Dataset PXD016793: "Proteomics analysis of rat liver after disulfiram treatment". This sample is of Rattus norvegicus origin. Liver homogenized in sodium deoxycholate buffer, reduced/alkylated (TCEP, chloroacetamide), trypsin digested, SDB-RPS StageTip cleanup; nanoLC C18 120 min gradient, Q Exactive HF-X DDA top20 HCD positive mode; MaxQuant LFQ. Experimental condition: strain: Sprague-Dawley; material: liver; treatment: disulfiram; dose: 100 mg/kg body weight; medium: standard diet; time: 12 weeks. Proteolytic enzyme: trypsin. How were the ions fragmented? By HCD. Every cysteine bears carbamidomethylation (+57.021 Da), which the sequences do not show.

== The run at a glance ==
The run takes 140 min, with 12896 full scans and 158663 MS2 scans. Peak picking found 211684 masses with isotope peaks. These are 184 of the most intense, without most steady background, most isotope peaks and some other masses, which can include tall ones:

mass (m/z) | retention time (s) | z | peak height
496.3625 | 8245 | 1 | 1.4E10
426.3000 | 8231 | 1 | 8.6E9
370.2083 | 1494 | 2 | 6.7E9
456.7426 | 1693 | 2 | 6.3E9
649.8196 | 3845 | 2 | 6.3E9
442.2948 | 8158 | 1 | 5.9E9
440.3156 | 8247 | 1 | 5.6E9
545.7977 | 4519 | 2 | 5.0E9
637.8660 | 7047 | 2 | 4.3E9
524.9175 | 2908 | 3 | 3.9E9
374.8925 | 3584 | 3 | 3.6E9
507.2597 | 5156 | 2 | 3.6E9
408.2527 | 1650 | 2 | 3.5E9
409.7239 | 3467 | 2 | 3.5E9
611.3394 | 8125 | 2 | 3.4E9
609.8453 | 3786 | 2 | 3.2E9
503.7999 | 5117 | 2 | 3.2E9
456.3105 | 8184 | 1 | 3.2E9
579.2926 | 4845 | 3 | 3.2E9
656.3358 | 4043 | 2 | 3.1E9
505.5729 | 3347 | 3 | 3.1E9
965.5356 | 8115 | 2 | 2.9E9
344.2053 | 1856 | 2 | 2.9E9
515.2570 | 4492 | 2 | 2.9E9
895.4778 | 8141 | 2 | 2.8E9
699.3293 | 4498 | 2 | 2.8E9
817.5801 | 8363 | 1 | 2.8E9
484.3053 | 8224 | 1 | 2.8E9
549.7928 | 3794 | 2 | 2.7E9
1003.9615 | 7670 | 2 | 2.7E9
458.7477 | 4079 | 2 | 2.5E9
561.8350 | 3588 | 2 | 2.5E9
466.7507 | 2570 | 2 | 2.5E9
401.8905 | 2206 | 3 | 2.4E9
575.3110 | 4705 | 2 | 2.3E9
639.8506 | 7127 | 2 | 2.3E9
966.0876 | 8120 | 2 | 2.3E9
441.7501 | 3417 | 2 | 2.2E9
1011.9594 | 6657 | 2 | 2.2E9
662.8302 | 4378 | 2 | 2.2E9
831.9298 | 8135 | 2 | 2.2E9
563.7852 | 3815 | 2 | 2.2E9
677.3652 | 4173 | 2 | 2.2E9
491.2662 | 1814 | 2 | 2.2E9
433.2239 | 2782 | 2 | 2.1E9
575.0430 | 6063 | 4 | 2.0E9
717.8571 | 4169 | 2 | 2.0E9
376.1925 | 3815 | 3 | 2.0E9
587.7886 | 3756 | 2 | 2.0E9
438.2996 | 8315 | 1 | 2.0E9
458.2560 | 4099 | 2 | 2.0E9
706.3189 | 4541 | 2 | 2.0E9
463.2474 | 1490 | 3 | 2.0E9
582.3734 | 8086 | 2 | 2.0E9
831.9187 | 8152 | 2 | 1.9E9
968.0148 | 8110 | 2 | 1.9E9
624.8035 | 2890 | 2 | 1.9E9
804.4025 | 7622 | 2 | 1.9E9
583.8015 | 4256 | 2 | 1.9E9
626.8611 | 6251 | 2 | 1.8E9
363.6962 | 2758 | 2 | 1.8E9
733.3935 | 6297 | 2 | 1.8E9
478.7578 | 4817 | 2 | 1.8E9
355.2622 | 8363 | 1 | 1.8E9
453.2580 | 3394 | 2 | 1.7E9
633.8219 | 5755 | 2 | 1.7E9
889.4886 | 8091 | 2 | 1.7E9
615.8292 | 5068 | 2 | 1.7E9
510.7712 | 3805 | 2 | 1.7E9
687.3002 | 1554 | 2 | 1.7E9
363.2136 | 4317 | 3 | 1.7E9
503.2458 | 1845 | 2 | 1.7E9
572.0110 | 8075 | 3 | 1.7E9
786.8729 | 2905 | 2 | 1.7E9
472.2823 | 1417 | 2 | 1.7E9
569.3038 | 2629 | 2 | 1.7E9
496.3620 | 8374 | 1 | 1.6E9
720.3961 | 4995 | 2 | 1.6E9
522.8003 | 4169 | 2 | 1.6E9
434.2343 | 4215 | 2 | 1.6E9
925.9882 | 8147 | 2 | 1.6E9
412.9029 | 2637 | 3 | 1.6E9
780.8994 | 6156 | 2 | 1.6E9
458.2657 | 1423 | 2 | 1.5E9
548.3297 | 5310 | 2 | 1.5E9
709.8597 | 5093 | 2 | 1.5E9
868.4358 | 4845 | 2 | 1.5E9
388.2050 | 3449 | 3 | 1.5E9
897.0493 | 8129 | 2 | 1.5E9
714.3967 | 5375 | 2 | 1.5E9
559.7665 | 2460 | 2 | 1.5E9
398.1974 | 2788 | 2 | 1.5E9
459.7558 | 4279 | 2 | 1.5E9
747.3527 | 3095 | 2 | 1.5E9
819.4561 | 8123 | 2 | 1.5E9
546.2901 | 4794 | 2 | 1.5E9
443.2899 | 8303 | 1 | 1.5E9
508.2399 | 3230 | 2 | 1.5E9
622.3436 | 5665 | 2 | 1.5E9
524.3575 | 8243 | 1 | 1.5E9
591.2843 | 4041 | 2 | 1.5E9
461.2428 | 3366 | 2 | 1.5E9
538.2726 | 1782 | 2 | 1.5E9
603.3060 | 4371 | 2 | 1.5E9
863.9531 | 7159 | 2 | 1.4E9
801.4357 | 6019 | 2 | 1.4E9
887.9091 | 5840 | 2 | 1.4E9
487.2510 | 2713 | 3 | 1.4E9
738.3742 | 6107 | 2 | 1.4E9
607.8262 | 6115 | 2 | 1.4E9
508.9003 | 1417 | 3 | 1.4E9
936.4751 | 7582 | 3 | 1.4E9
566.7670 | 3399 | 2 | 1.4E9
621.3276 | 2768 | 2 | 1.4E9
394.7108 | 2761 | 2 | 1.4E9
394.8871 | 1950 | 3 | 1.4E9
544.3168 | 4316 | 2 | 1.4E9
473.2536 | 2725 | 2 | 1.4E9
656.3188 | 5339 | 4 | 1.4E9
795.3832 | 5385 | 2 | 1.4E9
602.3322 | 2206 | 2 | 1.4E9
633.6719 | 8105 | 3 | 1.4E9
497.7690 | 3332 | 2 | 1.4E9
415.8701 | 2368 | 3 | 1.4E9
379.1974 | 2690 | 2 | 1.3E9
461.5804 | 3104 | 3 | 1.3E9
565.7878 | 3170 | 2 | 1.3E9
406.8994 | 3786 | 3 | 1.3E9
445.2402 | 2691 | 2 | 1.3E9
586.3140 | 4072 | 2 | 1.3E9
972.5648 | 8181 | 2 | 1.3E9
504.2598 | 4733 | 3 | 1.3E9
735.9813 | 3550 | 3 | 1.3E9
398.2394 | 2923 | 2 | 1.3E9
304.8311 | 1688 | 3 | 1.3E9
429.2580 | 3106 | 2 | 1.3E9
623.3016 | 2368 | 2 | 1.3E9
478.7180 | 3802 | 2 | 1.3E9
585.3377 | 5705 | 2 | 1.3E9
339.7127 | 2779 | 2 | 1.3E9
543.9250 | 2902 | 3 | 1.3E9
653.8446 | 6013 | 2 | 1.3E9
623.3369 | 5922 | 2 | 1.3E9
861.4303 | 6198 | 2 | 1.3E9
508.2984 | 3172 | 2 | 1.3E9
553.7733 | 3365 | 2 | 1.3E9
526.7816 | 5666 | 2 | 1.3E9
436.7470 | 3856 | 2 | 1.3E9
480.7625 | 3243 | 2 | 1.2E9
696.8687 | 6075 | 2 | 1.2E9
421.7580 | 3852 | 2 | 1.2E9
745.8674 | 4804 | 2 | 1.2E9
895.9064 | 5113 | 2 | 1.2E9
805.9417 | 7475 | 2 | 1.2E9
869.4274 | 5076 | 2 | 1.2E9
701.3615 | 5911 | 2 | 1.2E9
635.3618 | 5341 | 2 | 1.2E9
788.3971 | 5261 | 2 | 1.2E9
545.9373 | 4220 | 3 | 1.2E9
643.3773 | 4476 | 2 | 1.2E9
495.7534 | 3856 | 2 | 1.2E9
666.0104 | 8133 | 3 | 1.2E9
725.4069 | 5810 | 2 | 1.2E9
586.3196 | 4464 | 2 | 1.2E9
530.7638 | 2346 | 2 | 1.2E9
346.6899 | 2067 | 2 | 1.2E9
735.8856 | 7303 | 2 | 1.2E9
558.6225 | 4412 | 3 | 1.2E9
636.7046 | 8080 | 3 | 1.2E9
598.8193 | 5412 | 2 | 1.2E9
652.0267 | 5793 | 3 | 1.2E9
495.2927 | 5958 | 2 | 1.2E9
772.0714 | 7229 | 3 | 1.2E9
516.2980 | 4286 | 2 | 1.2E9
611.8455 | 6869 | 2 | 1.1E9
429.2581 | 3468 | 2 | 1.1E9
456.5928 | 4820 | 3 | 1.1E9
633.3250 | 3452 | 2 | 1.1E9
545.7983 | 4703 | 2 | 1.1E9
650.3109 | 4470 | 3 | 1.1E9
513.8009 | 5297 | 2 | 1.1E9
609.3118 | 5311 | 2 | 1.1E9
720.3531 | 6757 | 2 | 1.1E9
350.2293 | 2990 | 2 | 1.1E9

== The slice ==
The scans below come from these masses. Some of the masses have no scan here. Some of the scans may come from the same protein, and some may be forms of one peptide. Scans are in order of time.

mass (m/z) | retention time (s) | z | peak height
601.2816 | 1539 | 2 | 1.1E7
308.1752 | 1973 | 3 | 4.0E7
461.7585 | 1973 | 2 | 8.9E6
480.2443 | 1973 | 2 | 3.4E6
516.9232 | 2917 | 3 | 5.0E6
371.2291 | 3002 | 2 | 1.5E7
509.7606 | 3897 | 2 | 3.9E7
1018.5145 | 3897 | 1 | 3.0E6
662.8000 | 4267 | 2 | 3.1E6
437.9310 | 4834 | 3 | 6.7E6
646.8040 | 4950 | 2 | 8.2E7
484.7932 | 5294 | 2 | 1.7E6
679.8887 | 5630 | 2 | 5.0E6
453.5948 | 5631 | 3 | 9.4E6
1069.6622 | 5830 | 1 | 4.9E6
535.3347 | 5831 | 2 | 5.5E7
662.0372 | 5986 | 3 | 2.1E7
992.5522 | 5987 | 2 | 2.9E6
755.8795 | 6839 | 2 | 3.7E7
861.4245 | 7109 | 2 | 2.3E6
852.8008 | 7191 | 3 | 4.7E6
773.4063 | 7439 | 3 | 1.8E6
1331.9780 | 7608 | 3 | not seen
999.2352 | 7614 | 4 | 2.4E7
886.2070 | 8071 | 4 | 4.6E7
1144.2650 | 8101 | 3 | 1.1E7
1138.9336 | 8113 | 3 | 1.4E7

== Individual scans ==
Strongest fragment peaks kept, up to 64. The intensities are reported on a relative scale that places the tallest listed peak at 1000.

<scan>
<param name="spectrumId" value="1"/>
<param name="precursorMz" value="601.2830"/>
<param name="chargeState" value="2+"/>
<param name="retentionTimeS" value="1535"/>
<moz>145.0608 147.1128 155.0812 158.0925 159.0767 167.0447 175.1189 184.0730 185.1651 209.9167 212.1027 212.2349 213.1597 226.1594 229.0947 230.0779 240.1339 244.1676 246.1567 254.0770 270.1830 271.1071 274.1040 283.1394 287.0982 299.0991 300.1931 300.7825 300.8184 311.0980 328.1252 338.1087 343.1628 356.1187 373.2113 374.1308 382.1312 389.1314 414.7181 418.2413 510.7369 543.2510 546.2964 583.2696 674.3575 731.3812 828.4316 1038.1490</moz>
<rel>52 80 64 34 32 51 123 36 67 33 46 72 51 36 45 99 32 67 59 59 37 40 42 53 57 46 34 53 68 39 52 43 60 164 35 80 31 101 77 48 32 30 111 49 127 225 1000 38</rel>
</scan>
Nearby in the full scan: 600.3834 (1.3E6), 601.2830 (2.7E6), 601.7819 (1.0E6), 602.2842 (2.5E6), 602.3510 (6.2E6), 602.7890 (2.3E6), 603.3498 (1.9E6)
Sequence: GGDGSPGGAGATAAR, 99%
Source protein: Membrane-associated progesterone receptor component 2 (Pgrmc2, Q5XIU9)
Peak annotations: 175.1189 -> y1, 246.1567 -> y2, 418.2413 -> y4, 546.2964 -> y6, 674.3575 -> y8, 731.3812 -> y9, 828.4316 -> y10, 414.7181 -> y10++, 230.0779 -> b3, 287.0982 -> b4, 374.1308 -> b5, 158.0925 -> y1-NH3, 356.1187 -> b5-H2O, 145.0608 -> internal GS, 155.0812 -> internal PG, 212.1027 -> internal PGG, 283.1394 -> internal PGGA

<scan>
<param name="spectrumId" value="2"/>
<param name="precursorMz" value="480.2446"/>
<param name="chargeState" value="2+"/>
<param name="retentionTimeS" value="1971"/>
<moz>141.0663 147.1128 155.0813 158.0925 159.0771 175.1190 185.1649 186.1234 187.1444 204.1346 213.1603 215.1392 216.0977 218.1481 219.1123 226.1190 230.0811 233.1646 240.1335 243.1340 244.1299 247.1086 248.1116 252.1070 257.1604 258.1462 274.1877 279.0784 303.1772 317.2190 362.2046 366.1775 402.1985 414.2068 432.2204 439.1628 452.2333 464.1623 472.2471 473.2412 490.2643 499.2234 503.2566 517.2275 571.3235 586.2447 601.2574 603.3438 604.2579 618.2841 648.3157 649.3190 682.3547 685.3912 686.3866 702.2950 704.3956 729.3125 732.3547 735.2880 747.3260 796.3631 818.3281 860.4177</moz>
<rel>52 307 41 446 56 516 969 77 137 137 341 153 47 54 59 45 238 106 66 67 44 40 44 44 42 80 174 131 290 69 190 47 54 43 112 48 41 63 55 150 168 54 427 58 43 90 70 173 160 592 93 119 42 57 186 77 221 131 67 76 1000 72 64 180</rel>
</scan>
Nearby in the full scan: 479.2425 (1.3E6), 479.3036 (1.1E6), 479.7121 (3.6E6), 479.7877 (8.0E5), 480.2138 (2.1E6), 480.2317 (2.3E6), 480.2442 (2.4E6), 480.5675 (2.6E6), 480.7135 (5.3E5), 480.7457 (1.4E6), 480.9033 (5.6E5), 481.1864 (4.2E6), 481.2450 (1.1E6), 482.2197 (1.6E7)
Sequence: VLEDAEQR, 99%
Source protein: Retinol binding protein 1, cellular (Rbp1, A6I2B2)
Peak annotations: 175.1190 -> y1, 303.1772 -> y2, 432.2204 -> y3, 503.2566 -> y4, 618.2841 -> y5, 747.3260 -> y6, 860.4177 -> y7, 213.1603 -> b2, 158.0925 -> y1-NH3, 414.2068 -> y3-H2O, 601.2574 -> y5-NH3, 729.3125 -> y6-H2O, 185.1649 -> a2, 215.1392 -> internal LE-CO, 243.1340 -> internal LE

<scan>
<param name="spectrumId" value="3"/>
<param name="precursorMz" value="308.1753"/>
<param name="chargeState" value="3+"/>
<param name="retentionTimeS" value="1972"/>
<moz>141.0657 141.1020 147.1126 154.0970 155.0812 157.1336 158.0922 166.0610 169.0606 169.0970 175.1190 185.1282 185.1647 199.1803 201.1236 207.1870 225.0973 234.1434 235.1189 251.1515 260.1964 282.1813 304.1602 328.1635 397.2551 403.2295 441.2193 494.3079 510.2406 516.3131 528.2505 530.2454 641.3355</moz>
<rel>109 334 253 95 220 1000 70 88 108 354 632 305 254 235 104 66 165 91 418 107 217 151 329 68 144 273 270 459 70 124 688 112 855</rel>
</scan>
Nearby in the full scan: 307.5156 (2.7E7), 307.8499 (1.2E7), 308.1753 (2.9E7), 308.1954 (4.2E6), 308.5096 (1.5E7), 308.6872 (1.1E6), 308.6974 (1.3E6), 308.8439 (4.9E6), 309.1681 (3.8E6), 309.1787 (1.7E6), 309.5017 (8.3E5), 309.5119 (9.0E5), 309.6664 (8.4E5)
Sequence: PAILSHER, 99%
Source protein: Long-chain fatty acid transport protein 5 (Slc27a5, Q9ES38)
Peak annotations: 175.1190 -> y1, 304.1602 -> y2, 441.2193 -> y3, 528.2505 -> y4, 641.3355 -> y5, 169.0970 -> b2, 282.1813 -> b3, 158.0922 -> y1-NH3, 510.2406 -> y4-H2O, 141.1020 -> a2, 157.1336 -> internal AI-CO, 185.1282 -> internal AI, 201.1236 -> internal LS, 225.0973 -> internal SH

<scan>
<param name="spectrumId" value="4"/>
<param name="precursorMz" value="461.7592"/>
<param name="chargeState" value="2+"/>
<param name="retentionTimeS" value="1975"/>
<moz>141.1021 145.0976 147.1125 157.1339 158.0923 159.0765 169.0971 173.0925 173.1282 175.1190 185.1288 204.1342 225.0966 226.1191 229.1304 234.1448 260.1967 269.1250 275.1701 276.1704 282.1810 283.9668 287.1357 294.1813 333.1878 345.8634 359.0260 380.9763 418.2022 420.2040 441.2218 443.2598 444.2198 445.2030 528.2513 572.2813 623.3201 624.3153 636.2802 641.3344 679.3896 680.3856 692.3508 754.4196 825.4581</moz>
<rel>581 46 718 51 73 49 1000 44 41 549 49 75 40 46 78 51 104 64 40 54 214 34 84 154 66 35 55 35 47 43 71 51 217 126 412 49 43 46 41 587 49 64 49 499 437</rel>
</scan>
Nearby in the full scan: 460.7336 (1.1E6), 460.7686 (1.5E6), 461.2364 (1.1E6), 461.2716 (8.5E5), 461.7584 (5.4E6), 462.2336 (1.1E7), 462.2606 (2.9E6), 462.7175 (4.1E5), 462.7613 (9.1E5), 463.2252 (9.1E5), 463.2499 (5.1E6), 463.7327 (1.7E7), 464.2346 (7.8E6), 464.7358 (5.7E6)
The same neutral mass as scan 3, in a different charge state and at about the same time. Recurring here: scan 3's b2, b3, y1, y3, y4 and y5.
Sequence: PAILSHER, 99%
Source protein: Long-chain fatty acid transport protein 5 (Slc27a5, Q9ES38)
Peak annotations: 175.1190 -> y1, 441.2218 -> y3, 528.2513 -> y4, 641.3344 -> y5, 754.4196 -> y6, 825.4581 -> y7, 169.0971 -> b2, 282.1810 -> b3, 158.0923 -> y1-NH3, 287.1357 -> y2-NH3, 623.3201 -> y5-H2O, 624.3153 -> y5-NH3, 141.1021 -> a2, 157.1339 -> internal AI-CO, 185.1288 -> internal AI, 225.0966 -> internal SH

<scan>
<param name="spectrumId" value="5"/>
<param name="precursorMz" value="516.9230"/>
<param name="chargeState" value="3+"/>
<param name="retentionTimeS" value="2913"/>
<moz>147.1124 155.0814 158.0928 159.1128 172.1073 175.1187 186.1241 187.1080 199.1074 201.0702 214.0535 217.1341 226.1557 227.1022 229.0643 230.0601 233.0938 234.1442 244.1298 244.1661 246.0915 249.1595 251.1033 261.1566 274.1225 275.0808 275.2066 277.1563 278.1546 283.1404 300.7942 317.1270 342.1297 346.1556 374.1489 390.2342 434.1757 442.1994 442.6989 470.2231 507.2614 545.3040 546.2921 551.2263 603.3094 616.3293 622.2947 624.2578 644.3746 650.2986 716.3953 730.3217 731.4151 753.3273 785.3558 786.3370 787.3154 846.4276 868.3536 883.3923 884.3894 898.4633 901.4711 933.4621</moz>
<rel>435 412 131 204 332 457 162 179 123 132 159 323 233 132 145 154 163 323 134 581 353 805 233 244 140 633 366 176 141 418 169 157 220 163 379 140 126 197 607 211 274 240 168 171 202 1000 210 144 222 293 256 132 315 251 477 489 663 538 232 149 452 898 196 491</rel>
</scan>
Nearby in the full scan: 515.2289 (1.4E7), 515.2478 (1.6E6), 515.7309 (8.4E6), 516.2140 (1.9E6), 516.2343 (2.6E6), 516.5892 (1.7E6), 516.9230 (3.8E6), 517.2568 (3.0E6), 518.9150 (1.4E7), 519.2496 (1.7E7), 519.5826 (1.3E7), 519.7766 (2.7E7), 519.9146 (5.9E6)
Sequence: YLCNVPGQPEDKK with an M+1 precursor, 99%
Source protein: Long-chain fatty acid transport protein 5 (Slc27a5, Q9ES38)
Peak annotations: 147.1124 -> y1, 275.2066 -> y2, 390.2342 -> y3, 616.3293 -> y5, 898.4633 -> y8, 277.1563 -> b2, 551.2263 -> b4, 650.2986 -> b5, 187.1080 -> y3-NH3++, 730.3217 -> b6-NH3, 249.1595 -> a2, 283.1404 -> internal PGQ, 342.1297 -> internal PED, 374.1489 -> internal CNV, 470.2231 -> internal PEDK, 624.2578 -> internal PGQPED

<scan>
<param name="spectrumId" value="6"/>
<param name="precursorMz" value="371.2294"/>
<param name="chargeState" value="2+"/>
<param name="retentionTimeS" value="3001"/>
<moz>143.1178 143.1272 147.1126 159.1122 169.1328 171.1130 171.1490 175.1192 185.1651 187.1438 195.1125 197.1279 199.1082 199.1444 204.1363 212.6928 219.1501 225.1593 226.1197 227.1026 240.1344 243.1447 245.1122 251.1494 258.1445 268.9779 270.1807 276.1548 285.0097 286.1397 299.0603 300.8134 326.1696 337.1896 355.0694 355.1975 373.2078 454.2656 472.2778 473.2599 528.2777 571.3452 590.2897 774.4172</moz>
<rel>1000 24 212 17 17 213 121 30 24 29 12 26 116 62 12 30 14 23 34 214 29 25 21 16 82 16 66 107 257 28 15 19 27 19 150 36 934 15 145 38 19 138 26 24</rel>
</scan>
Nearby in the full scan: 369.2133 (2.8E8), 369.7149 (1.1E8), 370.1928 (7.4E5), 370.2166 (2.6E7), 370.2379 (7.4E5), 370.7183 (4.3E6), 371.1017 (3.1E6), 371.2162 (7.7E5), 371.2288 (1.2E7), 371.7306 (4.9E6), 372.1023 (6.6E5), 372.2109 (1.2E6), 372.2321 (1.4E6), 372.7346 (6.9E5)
Sequence: GIVVPEK, 99%
Source protein: Serine--tRNA ligase, cytoplasmic (Sars1, Q6P799)
Peak annotations: 147.1126 -> y1, 276.1548 -> y2, 373.2078 -> y3, 472.2778 -> y4, 571.3452 -> y5, 171.1130 -> b2, 270.1807 -> b3, 258.1445 -> y2-H2O, 355.1975 -> y3-H2O, 454.2656 -> y4-H2O, 143.1178 -> a2, 169.1328 -> internal VP-CO, 171.1490 -> internal VV-CO, 197.1279 -> internal VP, 199.1082 -> internal PE-CO, 199.1444 -> internal VV, 227.1026 -> internal PE, 326.1696 -> internal VPE

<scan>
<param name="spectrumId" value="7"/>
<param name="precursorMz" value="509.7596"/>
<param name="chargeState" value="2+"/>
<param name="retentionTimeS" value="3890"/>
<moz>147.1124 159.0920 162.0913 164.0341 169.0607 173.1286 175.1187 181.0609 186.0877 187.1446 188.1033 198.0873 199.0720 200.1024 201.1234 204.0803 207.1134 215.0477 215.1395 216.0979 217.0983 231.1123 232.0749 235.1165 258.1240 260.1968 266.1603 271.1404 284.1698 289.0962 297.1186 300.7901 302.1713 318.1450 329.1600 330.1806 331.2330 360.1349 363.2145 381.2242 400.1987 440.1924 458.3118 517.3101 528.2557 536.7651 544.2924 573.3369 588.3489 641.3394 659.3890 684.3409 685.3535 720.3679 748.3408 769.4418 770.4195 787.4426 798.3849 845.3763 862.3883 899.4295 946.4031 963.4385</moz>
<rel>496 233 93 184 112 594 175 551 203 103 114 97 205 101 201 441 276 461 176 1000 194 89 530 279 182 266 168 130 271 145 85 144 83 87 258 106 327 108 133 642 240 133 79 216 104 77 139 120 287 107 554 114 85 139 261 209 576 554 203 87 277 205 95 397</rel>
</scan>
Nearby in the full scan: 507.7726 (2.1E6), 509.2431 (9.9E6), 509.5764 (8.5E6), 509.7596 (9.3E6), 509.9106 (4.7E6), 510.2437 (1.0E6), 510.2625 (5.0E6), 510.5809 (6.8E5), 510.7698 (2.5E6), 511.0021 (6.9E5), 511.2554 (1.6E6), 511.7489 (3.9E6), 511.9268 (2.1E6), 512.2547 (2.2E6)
Sequence: ACQAAWALK, 99%
Source protein: Long-chain fatty acid transport protein 5 (Slc27a5, Q9ES38)
Peak annotations: 147.1124 -> y1, 260.1968 -> y2, 331.2330 -> y3, 517.3101 -> y4, 588.3489 -> y5, 659.3890 -> y6, 787.4426 -> y7, 232.0749 -> b2, 360.1349 -> b3, 770.4195 -> y7-NH3, 204.0803 -> a2, 271.1404 -> internal QAA, 329.1600 -> internal AAW, 400.1987 -> internal AAWA, 159.0920 -> imm(W)
Probably mixed in: SQFSLTNGM(ox)YPHK (3+, m/z 509.24): 216.0979 -> b2, 284.1698 -> y2, 381.2242 -> y3, 748.3408 -> y6, 862.3883 -> y7, 963.4385 -> y8

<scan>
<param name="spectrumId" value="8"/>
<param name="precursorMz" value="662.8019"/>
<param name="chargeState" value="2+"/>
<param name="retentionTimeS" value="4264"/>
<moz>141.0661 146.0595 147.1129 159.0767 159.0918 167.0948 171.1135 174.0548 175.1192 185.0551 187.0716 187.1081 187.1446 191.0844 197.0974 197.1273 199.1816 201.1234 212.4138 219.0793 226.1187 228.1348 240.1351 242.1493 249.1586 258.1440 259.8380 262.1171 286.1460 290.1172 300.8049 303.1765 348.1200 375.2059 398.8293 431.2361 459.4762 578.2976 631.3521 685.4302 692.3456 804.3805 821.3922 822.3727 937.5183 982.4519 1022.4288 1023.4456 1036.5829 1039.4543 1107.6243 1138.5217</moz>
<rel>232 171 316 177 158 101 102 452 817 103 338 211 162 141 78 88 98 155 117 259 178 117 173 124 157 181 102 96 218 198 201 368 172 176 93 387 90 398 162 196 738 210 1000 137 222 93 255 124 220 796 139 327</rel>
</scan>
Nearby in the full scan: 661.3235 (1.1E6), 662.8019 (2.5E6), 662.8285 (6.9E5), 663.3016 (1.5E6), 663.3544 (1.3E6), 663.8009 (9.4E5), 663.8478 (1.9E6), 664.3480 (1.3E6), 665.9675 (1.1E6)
Sequence: ADVW(diox)ENFQQR, 90%
Source protein: Long-chain fatty acid transport protein 5 (Slc27a5, Q9ES38)
Peak annotations: 175.1192 -> y1, 303.1765 -> y2, 431.2361 -> y3, 578.2976 -> y4, 692.3456 -> y5, 821.3922 -> y6, 1039.4543 -> y7, 1138.5217 -> y8, 187.0716 -> b2, 1022.4288 -> b8, 286.1460 -> y2-NH3, 159.0767 -> a2, 258.1440 -> a3, 262.1171 -> internal NF, 348.1200 -> internal W(diox)E, 159.0918 -> imm(W)

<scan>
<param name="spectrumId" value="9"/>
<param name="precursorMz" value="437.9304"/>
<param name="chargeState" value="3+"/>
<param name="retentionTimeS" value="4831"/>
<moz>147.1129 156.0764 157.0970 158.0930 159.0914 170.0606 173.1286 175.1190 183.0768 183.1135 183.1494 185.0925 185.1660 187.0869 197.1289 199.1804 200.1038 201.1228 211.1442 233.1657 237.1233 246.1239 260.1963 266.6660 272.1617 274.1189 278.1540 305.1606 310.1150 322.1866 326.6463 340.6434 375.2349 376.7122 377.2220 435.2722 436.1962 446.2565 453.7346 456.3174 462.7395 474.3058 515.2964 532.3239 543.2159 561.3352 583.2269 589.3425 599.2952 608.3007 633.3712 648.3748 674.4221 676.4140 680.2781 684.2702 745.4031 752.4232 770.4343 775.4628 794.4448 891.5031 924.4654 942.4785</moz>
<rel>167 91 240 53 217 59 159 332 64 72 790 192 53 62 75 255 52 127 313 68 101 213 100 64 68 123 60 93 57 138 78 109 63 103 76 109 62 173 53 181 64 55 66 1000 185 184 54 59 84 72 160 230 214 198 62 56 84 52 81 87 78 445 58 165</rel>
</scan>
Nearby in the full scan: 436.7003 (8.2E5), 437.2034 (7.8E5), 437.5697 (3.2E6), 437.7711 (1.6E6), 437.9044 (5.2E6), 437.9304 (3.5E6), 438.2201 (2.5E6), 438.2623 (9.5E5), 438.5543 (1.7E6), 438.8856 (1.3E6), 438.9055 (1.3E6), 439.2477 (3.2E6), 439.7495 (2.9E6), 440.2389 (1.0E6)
Sequence: LPPLPSNHPVLK, 99%
Source protein: TOM1-like protein 1 (Tom1l1, F1LM81)
Peak annotations: 147.1129 -> y1, 260.1963 -> y2, 456.3174 -> y4, 794.4448 -> y7, 891.5031 -> y8, 446.2565 -> y8++, 211.1442 -> b2, 183.1494 -> a2, 436.1962 -> internal PSNH

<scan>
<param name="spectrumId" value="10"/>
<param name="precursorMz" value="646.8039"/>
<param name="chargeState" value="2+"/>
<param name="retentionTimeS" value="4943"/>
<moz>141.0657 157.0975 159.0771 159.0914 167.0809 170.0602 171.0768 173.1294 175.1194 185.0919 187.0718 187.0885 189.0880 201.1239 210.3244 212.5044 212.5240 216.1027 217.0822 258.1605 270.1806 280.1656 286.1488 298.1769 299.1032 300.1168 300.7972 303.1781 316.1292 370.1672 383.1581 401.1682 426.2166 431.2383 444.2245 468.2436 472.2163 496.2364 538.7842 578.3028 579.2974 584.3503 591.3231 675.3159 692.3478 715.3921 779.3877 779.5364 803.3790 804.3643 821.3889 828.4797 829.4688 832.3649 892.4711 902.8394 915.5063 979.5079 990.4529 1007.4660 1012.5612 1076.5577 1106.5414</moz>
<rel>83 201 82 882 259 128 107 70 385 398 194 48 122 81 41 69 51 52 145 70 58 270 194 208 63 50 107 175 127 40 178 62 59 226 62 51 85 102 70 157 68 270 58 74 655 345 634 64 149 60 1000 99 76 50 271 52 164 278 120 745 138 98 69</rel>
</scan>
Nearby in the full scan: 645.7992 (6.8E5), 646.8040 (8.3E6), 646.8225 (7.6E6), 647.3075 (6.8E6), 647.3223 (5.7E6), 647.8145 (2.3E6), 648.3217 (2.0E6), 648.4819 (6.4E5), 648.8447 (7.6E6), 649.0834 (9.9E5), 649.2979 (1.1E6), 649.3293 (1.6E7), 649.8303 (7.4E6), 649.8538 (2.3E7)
Relative to scan 8, this peptide measures about 32.00 Da lighter. Shared peaks include scan 8's b2, y1, y2, y3, y4, y5 and y6. Shifted by that mass: scan 8's y7 to 1007.4660, y8 to 1106.5414.
Sequence: ADVWENFQQR, 99%
Source protein: Long-chain fatty acid transport protein 5 (Slc27a5, Q9ES38)
Peak annotations: 175.1194 -> y1, 303.1781 -> y2, 431.2383 -> y3, 578.3028 -> y4, 692.3478 -> y5, 821.3889 -> y6, 1007.4660 -> y7, 1106.5414 -> y8, 187.0718 -> b2, 472.2163 -> b4, 286.1488 -> y2-NH3, 675.3159 -> y5-NH3, 803.3790 -> y6-H2O, 804.3643 -> y6-NH3, 990.4529 -> y7-NH3, 159.0771 -> a2, 444.2245 -> a4, 316.1292 -> internal WE, 159.0914 -> imm(W)
Probably mixed in: TDPSIMGGM(ox)IVR (2+, m/z 646.82): 217.0822 -> b2, 401.1682 -> b4, 779.3877 -> y7, 892.4711 -> y8, 979.5079 -> y9, 1076.5577 -> y10

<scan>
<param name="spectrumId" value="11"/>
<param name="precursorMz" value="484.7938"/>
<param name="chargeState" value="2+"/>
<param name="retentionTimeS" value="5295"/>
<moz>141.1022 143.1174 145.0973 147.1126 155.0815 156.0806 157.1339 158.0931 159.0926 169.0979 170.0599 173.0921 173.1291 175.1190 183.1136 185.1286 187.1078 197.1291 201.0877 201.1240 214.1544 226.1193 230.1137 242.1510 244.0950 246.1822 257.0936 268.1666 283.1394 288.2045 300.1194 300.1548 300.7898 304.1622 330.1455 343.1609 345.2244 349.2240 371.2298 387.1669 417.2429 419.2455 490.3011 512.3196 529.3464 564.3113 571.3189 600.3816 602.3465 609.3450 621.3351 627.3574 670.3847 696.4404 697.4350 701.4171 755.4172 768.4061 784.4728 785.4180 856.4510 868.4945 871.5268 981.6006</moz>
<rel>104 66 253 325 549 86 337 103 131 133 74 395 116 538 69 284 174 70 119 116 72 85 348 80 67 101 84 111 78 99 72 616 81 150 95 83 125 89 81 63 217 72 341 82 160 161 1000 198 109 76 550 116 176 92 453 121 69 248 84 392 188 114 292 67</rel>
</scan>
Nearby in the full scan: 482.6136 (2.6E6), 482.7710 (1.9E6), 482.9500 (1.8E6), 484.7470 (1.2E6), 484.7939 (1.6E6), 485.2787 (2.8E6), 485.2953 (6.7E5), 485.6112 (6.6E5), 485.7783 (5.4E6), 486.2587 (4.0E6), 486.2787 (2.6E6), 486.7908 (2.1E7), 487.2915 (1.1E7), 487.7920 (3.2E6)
Sequence: PGLVDQLVK, 80%
Source protein: Serine--tRNA ligase, cytoplasmic (Sars1, Q6P799), if the peptide is right
Peak annotations: 147.1126 -> y1, 246.1822 -> y2, 602.3465 -> y5, 701.4171 -> y6, 871.5268 -> y8, 155.0815 -> b2, 268.1666 -> b3, 349.2240 -> b4-H2O

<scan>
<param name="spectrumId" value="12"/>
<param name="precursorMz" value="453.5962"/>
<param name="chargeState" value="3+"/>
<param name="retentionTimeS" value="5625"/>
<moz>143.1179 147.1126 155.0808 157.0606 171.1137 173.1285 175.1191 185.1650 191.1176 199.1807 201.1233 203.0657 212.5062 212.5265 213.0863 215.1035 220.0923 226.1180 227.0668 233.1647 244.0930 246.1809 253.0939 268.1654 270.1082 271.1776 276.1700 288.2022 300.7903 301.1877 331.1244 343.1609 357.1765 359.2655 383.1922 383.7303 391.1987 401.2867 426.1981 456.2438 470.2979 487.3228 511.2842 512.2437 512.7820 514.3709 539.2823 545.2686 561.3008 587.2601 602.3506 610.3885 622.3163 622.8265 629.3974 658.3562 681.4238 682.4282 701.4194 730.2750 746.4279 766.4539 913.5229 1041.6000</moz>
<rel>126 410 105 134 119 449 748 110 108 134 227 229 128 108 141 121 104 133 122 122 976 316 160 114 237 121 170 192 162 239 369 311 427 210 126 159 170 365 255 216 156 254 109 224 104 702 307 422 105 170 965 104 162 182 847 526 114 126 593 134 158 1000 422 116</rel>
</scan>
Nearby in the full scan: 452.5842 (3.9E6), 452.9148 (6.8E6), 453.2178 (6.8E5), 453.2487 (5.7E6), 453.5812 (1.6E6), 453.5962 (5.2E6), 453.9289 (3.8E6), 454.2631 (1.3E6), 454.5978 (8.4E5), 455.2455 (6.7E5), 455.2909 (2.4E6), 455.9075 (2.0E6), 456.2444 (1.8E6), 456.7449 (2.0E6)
Sequence: FKDPGLVDQLVK, 99%
Source protein: Serine--tRNA ligase, cytoplasmic (Sars1, Q6P799)
Peak annotations: 147.1126 -> y1, 246.1809 -> y2, 359.2655 -> y3, 487.3228 -> y4, 602.3506 -> y5, 701.4194 -> y6, 276.1700 -> b2, 391.1987 -> b3, 545.2686 -> b5, 658.3562 -> b6, 470.2979 -> y4-NH3, 268.1654 -> internal PGL, 270.1082 -> internal DPG, 343.1609 -> internal VDQ, 357.1765 -> internal DQL, 383.1922 -> internal DPGL, 456.2438 -> internal LVDQ

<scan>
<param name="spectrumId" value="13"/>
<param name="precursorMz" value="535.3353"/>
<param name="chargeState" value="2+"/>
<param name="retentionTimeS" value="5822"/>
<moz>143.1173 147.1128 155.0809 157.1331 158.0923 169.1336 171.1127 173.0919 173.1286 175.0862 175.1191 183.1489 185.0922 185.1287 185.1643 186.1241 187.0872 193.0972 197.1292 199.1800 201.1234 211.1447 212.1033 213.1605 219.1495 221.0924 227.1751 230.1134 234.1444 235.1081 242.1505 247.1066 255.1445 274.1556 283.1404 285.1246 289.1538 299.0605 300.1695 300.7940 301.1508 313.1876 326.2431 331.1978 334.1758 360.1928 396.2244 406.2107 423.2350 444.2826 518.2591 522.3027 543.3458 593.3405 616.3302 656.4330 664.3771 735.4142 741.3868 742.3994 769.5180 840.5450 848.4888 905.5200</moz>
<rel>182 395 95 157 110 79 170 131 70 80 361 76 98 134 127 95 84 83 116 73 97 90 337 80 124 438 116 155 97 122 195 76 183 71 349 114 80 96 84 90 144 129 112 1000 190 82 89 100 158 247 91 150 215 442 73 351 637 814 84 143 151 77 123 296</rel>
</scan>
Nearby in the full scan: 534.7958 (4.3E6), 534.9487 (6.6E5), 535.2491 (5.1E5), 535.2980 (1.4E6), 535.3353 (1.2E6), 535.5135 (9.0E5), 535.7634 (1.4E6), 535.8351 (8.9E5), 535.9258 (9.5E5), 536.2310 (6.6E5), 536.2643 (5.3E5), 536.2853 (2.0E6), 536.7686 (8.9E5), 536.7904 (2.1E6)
Sequence: GATAILVLPSK, 99%
Source protein: Long-chain fatty acid transport protein 5 (Slc27a5, Q9ES38)
Peak annotations: 147.1128 -> y1, 234.1444 -> y2, 331.1978 -> y3, 444.2826 -> y4, 543.3458 -> y5, 656.4330 -> y6, 769.5180 -> y7, 230.1134 -> b3, 301.1508 -> b4, 313.1876 -> y3-H2O, 212.1033 -> b3-H2O, 283.1404 -> b4-H2O, 396.2244 -> b5-H2O, 326.2431 -> internal ILV

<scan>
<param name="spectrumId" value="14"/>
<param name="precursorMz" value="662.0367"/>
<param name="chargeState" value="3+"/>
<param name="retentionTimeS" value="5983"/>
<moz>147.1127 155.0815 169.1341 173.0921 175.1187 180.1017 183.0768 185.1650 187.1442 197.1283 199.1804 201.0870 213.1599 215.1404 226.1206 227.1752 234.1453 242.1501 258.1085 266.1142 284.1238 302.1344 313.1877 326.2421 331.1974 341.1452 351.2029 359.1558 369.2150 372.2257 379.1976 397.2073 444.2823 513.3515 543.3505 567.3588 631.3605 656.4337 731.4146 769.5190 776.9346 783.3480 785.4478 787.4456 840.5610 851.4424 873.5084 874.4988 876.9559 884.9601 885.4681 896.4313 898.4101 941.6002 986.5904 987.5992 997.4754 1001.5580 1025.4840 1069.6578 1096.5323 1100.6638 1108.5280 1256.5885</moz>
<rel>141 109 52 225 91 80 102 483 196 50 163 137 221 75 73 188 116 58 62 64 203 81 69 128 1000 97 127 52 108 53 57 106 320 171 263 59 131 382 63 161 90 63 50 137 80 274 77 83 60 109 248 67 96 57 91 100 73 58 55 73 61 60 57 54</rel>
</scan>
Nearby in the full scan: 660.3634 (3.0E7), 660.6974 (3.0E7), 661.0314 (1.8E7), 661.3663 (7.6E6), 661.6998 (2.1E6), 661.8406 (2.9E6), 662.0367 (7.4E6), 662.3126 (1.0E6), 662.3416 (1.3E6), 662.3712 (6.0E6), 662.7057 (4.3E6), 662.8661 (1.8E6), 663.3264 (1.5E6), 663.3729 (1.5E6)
Against scan 13, the neutral mass is about 914.43 Da heavier. Recurring here: scan 13's y1, y2, y3, y4, y5, y6 and y7.
Sequence: EATIQEDKGATAILVLPSK, 99%
Source protein: Long-chain fatty acid transport protein 5 (Slc27a5, Q9ES38)
Peak annotations: 147.1127 -> y1, 234.1453 -> y2, 331.1974 -> y3, 444.2823 -> y4, 543.3505 -> y5, 656.4337 -> y6, 769.5190 -> y7, 840.5610 -> y8, 941.6002 -> y9, 1069.6578 -> y11, 785.4478 -> y15++, 201.0870 -> b2, 302.1344 -> b3, 313.1877 -> y3-H2O, 776.9346 -> y15-NH3++, 183.0768 -> b2-H2O, 284.1238 -> b3-H2O, 397.2073 -> b4-H2O, 898.4101 -> b8-NH3, 1025.4840 -> b10-H2O, 173.0921 -> a2, 185.1650 -> internal LV-CO, 187.1442 -> internal TI-CO, 197.1283 -> internal TI-H2O, 199.1804 -> internal IL-CO, 213.1599 -> internal LV, 215.1404 -> internal TI, 227.1752 -> internal IL, 242.1501 -> internal IQ, 258.1085 -> internal QE, 326.2421 -> internal ILV

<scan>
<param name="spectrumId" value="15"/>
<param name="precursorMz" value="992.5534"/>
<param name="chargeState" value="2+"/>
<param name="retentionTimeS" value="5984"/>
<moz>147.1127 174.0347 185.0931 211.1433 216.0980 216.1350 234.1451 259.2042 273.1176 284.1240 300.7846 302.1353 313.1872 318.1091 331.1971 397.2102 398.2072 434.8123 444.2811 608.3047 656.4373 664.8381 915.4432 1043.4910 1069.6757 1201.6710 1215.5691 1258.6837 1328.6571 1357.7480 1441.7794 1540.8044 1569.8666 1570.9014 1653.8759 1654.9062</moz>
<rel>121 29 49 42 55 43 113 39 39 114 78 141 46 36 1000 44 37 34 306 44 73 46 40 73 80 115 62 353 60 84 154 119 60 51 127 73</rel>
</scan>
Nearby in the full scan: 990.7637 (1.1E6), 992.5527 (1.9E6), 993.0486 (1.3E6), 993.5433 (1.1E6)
The same neutral mass as scan 14, in a different charge state and at about the same time. Recurring here: that scan's b3, y1, y2, y3, y4, y6 and y11.
Sequence: EATIQEDKGATAILVLPSK, 99%
Source protein: Long-chain fatty acid transport protein 5 (Slc27a5, Q9ES38)
Peak annotations: 147.1127 -> y1, 234.1451 -> y2, 331.1971 -> y3, 444.2811 -> y4, 656.4373 -> y6, 1069.6757 -> y11, 1569.8666 -> y15, 302.1353 -> b3, 915.4432 -> b8, 1043.4910 -> b10, 1215.5691 -> b12, 608.3047 -> b12++, 1328.6571 -> b13, 664.8381 -> b13++, 1441.7794 -> b14, 1540.8044 -> b15, 1653.8759 -> b16, 216.1350 -> y2-H2O, 313.1872 -> y3-H2O, 284.1240 -> b3-H2O, 397.2102 -> b4-H2O, 185.0931 -> internal PS, 211.1433 -> internal LP

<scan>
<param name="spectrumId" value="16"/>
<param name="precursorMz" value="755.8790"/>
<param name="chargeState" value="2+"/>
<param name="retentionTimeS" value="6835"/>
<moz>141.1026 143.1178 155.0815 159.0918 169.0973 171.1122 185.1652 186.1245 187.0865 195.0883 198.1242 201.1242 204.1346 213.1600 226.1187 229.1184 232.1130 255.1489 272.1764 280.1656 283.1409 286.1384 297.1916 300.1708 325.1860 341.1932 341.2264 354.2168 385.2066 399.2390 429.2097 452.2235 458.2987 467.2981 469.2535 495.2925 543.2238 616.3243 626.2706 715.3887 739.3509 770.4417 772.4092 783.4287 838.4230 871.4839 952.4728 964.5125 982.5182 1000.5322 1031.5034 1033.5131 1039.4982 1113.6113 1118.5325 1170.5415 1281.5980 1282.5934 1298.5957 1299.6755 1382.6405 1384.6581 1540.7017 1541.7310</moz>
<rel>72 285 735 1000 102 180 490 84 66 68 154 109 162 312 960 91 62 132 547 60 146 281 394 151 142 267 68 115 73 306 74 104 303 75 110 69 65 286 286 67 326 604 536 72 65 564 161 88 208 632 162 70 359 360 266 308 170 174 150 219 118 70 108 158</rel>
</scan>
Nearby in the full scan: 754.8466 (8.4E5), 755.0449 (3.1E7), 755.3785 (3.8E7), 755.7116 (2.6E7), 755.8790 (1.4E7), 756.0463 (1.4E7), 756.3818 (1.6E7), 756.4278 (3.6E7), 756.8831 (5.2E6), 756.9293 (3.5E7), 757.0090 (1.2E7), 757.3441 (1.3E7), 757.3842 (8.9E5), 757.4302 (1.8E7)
Sequence: VIQMSNVLSFCGR, 99%
Source protein: Long-chain fatty acid transport protein 5 (Slc27a5, Q9ES38)
Peak annotations: 626.2706 -> y5, 739.3509 -> y6, 838.4230 -> y7, 952.4728 -> y8, 1039.4982 -> y9, 1170.5415 -> y10, 1298.5957 -> y11, 213.1600 -> b2, 772.4092 -> b7, 185.1652 -> a2
Probably mixed in: GPAVGIDLGTTYSCVGVFQHGK (3+, m/z 755.04): 155.0815 -> b2, 204.1346 -> y2, 226.1187 -> b3, 325.1860 -> b4, 341.1932 -> y3, 469.2535 -> y4, 495.2925 -> b6, 616.3243 -> y5, 715.3887 -> y6, 871.4839 -> y8, 982.5182 -> b11, 1031.5034 -> y9, 1281.5980 -> y11

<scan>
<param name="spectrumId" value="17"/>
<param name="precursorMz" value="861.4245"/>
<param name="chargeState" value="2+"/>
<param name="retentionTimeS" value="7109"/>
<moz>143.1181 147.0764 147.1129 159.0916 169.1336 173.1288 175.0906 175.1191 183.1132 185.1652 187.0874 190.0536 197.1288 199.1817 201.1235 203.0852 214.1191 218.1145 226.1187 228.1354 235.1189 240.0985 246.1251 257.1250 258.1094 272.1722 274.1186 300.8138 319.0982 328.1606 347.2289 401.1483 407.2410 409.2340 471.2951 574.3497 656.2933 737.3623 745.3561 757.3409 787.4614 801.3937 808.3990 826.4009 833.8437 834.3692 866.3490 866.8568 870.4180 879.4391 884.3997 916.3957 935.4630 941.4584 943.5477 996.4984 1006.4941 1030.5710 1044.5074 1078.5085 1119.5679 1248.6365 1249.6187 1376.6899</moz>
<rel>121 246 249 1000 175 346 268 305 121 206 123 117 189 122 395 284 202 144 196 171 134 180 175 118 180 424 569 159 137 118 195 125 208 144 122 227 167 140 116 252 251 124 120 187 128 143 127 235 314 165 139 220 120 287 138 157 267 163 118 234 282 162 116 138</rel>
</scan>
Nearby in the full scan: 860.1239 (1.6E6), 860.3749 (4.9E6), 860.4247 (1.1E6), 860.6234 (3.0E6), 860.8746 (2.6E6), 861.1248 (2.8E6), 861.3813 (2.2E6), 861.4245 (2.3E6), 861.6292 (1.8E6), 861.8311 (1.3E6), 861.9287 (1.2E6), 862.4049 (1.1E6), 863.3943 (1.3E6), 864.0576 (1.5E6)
Sequence: HPPELFVDALEQQAQ, 85%
Source protein: Long-chain fatty acid transport protein 5 (Slc27a5, Q9ES38)
Peak annotations: 147.0764 -> y1, 218.1145 -> y2, 235.1189 -> b2, 935.4630 -> b8, 1006.4941 -> b9, 1119.5679 -> b10, 1248.6365 -> b11, 1376.6899 -> b12, 328.1606 -> y3-H2O, 884.3997 -> y8-H2O

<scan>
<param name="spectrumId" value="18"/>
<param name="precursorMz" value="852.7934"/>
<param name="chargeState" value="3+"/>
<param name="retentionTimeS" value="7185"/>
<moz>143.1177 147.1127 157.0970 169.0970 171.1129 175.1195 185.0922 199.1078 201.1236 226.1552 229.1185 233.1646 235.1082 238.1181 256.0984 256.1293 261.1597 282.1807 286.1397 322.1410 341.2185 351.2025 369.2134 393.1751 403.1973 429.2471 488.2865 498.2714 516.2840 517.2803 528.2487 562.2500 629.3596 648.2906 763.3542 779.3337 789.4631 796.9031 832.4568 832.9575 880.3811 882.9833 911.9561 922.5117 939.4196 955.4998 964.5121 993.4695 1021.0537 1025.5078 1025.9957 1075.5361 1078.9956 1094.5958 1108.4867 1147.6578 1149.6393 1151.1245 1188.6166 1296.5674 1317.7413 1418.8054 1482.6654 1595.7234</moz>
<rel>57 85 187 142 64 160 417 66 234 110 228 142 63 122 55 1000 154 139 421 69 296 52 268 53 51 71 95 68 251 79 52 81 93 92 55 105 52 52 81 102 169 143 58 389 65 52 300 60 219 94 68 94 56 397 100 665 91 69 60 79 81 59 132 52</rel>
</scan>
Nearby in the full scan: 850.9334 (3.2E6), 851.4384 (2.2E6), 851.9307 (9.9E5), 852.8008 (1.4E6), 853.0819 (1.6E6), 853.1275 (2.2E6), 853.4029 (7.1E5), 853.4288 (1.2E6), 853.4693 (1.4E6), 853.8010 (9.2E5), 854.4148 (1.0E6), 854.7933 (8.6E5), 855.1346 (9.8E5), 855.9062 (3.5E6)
Sequence: SPAIFIYTSGTTGLPKPAILSHER, 90%
Source protein: Long-chain fatty acid transport protein 5 (Slc27a5, Q9ES38)
Peak annotations: 175.1195 -> y1, 528.2487 -> y4, 922.5117 -> y8, 1147.6578 -> y10, 1317.7413 -> y12, 1418.8054 -> y13, 832.4568 -> y16++, 882.9833 -> y17++, 964.5121 -> y18++, 1021.0537 -> y19++, 1094.5958 -> y20++, 1151.1245 -> y21++, 185.0922 -> b2, 256.1293 -> b3, 369.2134 -> b4, 516.2840 -> b5, 629.3596 -> b6, 955.4998 -> y18-H2O++, 238.1181 -> b3-H2O, 351.2025 -> b4-H2O, 498.2714 -> b5-H2O, 157.0970 -> a2, 341.2185 -> a4, 488.2865 -> a5, 143.1177 -> internal GL-CO, 169.0970 -> internal PA, 171.1129 -> internal GL, 201.1236 -> internal LS, 226.1552 -> internal PK, 282.1807 -> internal PAI, 429.2471 -> internal PAIF, 832.9575 -> y16++ isotope
Probably mixed in: FLEANKIEFEEVDITMSEEQR (3+, m/z 853.08): 261.1597 -> b2, 648.2906 -> y5, 779.3337 -> y6, 880.3811 -> y7, 993.4695 -> y8, 1108.4867 -> y9

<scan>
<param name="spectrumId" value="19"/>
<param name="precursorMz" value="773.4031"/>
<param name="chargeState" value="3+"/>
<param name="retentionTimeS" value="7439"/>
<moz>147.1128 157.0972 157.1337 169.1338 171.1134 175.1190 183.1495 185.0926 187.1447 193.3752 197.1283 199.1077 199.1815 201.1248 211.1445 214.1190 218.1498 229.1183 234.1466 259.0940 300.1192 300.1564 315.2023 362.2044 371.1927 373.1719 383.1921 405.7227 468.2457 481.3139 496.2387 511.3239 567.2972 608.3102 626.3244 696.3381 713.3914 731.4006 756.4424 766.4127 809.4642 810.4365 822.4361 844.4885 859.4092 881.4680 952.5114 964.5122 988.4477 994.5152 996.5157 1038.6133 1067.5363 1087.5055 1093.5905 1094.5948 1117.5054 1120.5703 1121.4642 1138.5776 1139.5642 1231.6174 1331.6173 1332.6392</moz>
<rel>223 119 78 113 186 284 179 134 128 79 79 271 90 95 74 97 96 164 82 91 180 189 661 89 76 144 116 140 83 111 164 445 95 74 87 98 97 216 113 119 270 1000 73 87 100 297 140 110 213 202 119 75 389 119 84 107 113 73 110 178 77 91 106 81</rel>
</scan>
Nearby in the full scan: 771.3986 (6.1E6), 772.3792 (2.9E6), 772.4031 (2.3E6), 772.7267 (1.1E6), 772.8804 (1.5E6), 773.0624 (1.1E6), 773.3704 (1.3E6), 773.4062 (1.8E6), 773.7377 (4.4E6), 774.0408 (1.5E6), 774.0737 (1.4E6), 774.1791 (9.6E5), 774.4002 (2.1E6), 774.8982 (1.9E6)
Sequence: SSPTPGVEALGAALDAAPSDPVPAK, 99%
Source protein: Long-chain fatty acid transport protein 5 (Slc27a5, Q9ES38)
Peak annotations: 147.1128 -> y1, 218.1498 -> y2, 315.2023 -> y3, 511.3239 -> y5, 810.4365 -> y8, 405.7227 -> y8++, 881.4680 -> y9, 952.5114 -> y10, 373.1719 -> b4, 1067.5363 -> b12, 1138.5776 -> b13, 201.1248 -> y2-NH3, 468.2457 -> y10-NH3++, 964.5122 -> y21-H2O++, 608.3102 -> b7-H2O, 1120.5703 -> b13-H2O, 157.0972 -> internal GV, 169.1338 -> internal PV-CO, 171.1134 -> internal LG, 185.0926 -> internal SP, 197.1283 -> internal PV, 199.1077 -> internal PT, 229.1183 -> internal VE, 300.1192 -> internal PSD, 300.1564 -> internal VEA, 371.1927 -> internal EALG, 383.1921 -> internal SPTP, 496.2387 -> internal PSDPV

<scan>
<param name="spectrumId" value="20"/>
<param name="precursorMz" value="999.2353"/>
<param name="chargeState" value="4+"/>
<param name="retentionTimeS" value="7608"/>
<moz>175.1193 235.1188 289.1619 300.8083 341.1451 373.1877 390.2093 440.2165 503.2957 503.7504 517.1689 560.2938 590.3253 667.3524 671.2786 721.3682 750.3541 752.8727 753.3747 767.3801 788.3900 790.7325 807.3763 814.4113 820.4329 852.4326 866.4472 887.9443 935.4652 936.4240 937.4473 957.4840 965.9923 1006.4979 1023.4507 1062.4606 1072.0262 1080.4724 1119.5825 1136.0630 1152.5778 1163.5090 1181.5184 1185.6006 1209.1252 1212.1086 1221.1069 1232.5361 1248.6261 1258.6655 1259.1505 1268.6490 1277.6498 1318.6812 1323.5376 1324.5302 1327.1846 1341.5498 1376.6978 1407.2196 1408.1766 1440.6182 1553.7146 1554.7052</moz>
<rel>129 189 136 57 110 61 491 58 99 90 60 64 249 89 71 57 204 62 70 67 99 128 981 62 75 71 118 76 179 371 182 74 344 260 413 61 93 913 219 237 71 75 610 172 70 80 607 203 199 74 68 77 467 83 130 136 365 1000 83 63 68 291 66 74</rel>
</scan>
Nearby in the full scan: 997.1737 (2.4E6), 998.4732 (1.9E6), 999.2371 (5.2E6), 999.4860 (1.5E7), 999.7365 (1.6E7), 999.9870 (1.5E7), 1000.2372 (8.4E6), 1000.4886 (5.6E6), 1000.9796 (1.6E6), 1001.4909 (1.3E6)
Against scan 17, this peptide measures about 2272.08 Da heavier. The peaks in common include scan 17's b2, b8, b9, b10, b11 and b12.
Sequence: HPPELFVDALEQQAQARPDQVALVCTGSEGCSITNR, 99%
Source protein: Long-chain fatty acid transport protein 5 (Slc27a5, Q9ES38)
Peak annotations: 175.1193 -> y1, 289.1619 -> y2, 390.2093 -> y3, 503.2957 -> y4, 590.3253 -> y5, 750.3541 -> y6, 807.3763 -> y7, 936.4240 -> y8, 1023.4507 -> y9, 1080.4724 -> y10, 1181.5184 -> y11, 1341.5498 -> y12, 671.2786 -> y12++, 1440.6182 -> y13, 1553.7146 -> y14, 235.1188 -> b2, 721.3682 -> b6, 820.4329 -> b7, 935.4652 -> b8, 1006.4979 -> b9, 503.7504 -> b9++, 1119.5825 -> b10, 560.2938 -> b10++, 1248.6261 -> b11, 1376.6978 -> b12, 752.8727 -> b13++, 788.3900 -> b14++, 852.4326 -> b15++, 887.9443 -> b16++, 965.9923 -> b17++, 1072.0262 -> b19++, 1136.0630 -> b20++, 1185.6006 -> b21++, 790.7325 -> b21+++, 1221.1069 -> b22++, 814.4113 -> b22+++, 1277.6498 -> b23++, 1327.1846 -> b24++, 1407.2196 -> b25++, 373.1877 -> y3-NH3, 1062.4606 -> y10-H2O, 1163.5090 -> y11-H2O, 1323.5376 -> y12-H2O, 1324.5302 -> y12-NH3, 957.4840 -> b17-NH3++, 1212.1086 -> b22-H2O++, 1268.6490 -> b23-H2O++, 1318.6812 -> b24-NH3++, 341.1451 -> internal PDQ, 440.2165 -> internal PDQV, 753.3747 -> b13++ isotope, 1554.7052 -> y14 isotope

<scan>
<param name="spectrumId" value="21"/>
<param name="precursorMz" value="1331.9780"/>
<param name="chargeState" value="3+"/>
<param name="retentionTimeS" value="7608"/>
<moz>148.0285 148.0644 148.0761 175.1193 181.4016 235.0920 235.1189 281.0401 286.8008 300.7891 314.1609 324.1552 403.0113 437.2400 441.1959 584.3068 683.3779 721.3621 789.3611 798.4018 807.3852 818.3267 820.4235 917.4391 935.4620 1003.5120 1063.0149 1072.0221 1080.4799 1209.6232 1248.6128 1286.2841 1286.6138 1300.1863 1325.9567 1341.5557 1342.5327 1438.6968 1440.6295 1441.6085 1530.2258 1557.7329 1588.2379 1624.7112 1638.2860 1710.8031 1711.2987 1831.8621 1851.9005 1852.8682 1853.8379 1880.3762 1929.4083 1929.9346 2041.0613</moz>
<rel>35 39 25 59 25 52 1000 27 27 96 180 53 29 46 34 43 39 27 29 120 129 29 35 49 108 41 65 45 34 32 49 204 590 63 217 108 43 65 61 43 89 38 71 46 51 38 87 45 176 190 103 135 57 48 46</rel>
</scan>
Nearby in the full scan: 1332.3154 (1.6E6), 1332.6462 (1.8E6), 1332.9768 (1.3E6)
Same neutral mass as scan 20, in a different charge state and at about the same time. Shared peaks include that scan's b8, b11, b19++, y1, y7, y10, y12 and y13.
Sequence: HPPELFVDALEQQAQARPDQVALVCTGSEGCSITNR, 90%
Source protein: Long-chain fatty acid transport protein 5 (Slc27a5, Q9ES38)
Peak annotations: 175.1193 -> y1, 807.3852 -> y7, 1080.4799 -> y10, 1341.5557 -> y12, 1440.6295 -> y13, 1624.7112 -> y15, 1851.9005 -> y17, 1530.2258 -> y28++, 1710.8031 -> y31++, 1831.8621 -> y33++, 1880.3762 -> y34++, 1286.2841 -> y35+++, 235.1189 -> b2, 721.3621 -> b6, 820.4235 -> b7, 935.4620 -> b8, 1248.6128 -> b11, 1072.0221 -> b19++, 789.3611 -> y7-H2O, 314.1609 -> b3-H2O, 917.4391 -> b8-H2O, 1557.7329 -> b14-H2O, 1063.0149 -> b19-H2O++, 1325.9567 -> prec-H2O+++, 324.1552 -> internal PPE, 437.2400 -> internal PPEL, 584.3068 -> internal PPELF, 1286.6138 -> y35+++ isotope, 1711.2987 -> y31++ isotope

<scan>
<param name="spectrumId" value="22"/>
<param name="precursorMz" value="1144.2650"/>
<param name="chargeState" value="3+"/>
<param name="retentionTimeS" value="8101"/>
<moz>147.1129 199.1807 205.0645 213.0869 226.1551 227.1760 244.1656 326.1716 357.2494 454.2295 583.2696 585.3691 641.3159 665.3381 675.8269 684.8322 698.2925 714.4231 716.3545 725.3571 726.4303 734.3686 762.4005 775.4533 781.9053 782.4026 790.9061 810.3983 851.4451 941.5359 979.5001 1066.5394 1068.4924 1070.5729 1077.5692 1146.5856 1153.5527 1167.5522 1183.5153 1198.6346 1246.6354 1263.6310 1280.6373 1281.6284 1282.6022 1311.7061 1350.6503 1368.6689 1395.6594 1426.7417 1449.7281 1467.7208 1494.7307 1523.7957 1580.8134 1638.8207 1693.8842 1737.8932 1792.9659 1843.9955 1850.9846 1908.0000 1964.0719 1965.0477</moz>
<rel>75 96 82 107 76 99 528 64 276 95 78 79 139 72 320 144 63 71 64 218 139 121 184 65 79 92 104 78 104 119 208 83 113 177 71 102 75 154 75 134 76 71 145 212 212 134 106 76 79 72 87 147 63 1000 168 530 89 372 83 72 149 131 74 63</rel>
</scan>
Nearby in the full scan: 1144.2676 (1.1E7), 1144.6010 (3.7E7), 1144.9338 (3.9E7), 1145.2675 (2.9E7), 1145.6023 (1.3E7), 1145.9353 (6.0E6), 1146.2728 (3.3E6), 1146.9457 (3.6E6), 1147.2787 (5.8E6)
Sequence: GM(ox)PLLHSVQSSGASVLIVDPDLQENLEEVLPK, 99%
Source protein: Long-chain fatty acid transport protein 5 (Slc27a5, Q9ES38)
Peak annotations: 147.1129 -> y1, 244.1656 -> y2, 357.2494 -> y3, 585.3691 -> y5, 941.5359 -> y8, 1070.5729 -> y9, 1198.6346 -> y10, 1311.7061 -> y11, 1426.7417 -> y12, 1523.7957 -> y13, 762.4005 -> y13++, 1638.8207 -> y14, 1737.8932 -> y15, 1850.9846 -> y16, 1964.0719 -> y17, 205.0645 -> b2, 665.3381 -> b6, 851.4451 -> b8, 979.5001 -> b9, 1066.5394 -> b10, 1153.5527 -> b11, 1281.6284 -> b13, 641.3159 -> b13++, 1368.6689 -> b14, 684.8322 -> b14++, 1467.7208 -> b15, 734.3686 -> b15++, 1580.8134 -> b16, 790.9061 -> b16++, 1693.8842 -> b17, 1792.9659 -> b18, 1908.0000 -> b19, 226.1551 -> y2-H2O, 1146.5856 -> b12-CH4SO, 1263.6310 -> b13-H2O, 1350.6503 -> b14-H2O, 675.8269 -> b14-H2O++, 1449.7281 -> b15-H2O, 725.3571 -> b15-H2O++, 781.9053 -> b16-H2O++, 782.4026 -> b16-NH3++, 1843.9955 -> b19-CH4SO, 199.1807 -> internal LL-CO, 213.0869 -> internal DP, 227.1760 -> internal LL, 326.1716 -> internal PDL, 454.2295 -> internal PDLQ, 583.2696 -> internal PDLQE

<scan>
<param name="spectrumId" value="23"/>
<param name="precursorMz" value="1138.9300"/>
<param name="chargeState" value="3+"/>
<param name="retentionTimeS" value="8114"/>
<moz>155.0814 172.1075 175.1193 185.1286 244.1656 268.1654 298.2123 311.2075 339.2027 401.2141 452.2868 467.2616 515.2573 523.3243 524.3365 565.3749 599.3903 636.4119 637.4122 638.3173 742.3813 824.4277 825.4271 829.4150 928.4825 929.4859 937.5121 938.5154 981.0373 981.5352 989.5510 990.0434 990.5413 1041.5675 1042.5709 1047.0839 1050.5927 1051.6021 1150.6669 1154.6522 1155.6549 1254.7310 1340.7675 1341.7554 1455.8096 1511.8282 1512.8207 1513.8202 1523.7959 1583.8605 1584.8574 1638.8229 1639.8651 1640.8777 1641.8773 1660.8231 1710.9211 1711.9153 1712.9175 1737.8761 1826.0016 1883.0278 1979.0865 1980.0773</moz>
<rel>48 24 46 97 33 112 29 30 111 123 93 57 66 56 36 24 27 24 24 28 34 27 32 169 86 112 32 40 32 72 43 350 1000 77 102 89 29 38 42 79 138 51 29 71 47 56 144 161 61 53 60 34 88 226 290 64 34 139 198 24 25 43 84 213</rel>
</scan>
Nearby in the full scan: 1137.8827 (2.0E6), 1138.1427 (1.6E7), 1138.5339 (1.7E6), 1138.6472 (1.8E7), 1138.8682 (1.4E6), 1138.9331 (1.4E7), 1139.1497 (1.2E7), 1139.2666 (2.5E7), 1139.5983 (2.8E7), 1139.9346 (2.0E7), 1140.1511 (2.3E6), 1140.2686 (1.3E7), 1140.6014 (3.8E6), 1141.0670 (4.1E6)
Compared with scan 22, this peptide measures about 16.01 Da lighter. Recurring here: that scan's y2, y13, y14 and y15.
Sequence: GMPLLHSVQSSGASVLIVDPDLQENLEEVLPK, 60%; IPPMGLDCLSQVTTFLKGVTIPNSGADTLGRR, 15%
Different peptides fit this precursor.
Source protein: Long-chain fatty acid transport protein 5 (Slc27a5, Q9ES38), if the peptide is right
Peak annotations under the best match: 244.1656 -> y2, 1523.7959 -> y13, 1638.8229 -> y14, 1737.8761 -> y15, 937.5121 -> b19-H2O++

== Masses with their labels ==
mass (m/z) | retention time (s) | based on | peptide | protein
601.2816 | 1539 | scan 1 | GGDGSPGGAGATAAR | Pgrmc2
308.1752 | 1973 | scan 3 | PAILSHER | Slc27a5
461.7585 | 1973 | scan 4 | PAILSHER | Slc27a5
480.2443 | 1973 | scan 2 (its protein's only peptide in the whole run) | VLEDAEQR | Rbp1 (rests on one peptide)
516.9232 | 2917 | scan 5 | YLCNVPGQPEDKK with an M+1 precursor | Slc27a5
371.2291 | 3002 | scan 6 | GIVVPEK | Sars1
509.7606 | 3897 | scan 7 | ACQAAWALK | Slc27a5
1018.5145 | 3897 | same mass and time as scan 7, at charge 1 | ACQAAWALK | Slc27a5
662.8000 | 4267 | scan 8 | ADVW(diox)ENFQQR | Slc27a5
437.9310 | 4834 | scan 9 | LPPLPSNHPVLK | Tom1l1
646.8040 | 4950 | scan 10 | ADVWENFQQR | Slc27a5
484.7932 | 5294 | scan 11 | PGLVDQLVK (uncertain) | Sars1, if the peptide is right
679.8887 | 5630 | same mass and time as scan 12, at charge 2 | FKDPGLVDQLVK | Sars1
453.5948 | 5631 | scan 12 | FKDPGLVDQLVK | Sars1
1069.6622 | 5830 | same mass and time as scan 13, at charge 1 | GATAILVLPSK | Slc27a5
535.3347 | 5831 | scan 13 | GATAILVLPSK | Slc27a5
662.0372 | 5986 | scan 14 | EATIQEDKGATAILVLPSK | Slc27a5
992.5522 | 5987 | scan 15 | EATIQEDKGATAILVLPSK | Slc27a5
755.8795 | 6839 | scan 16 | VIQMSNVLSFCGR | Slc27a5
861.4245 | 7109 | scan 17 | HPPELFVDALEQQAQ | Slc27a5
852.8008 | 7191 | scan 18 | SPAIFIYTSGTTGLPKPAILSHER | Slc27a5
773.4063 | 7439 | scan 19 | SSPTPGVEALGAALDAAPSDPVPAK | Slc27a5
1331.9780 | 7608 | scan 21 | HPPELFVDALEQQAQARPDQVALVCTGSEGCSITNR | Slc27a5
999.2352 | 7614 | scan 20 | HPPELFVDALEQQAQARPDQVALVCTGSEGCSITNR | Slc27a5
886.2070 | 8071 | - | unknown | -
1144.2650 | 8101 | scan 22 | GM(ox)PLLHSVQSSGASVLIVDPDLQENLEEVLPK | Slc27a5
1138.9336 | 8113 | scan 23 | GMPLLHSVQSSGASVLIVDPDLQENLEEVLPK (uncertain) | Slc27a5, if the peptide is right

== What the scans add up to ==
- Scans 3, 4, 5, 7, 8, 10, 13, 14, 15, 16, 17, 18, 19, 20, 21 and 22: 12 peptides of Long-chain fatty acid transport protein 5 (Slc27a5, Q9ES38). These scans cover residues 111-146, 152-160, 165-183, 210-241, 255-279, 288-324, 388-400 and 413-422 of its 690 residues. Scan 23 may belong here too.
- Scans 6 and 12: 2 peptides of Serine--tRNA ligase, cytoplasmic (Sars1, Q6P799). These scans cover residues 27-38 and 449-455 of its 512 residues. Scan 11 may belong here too.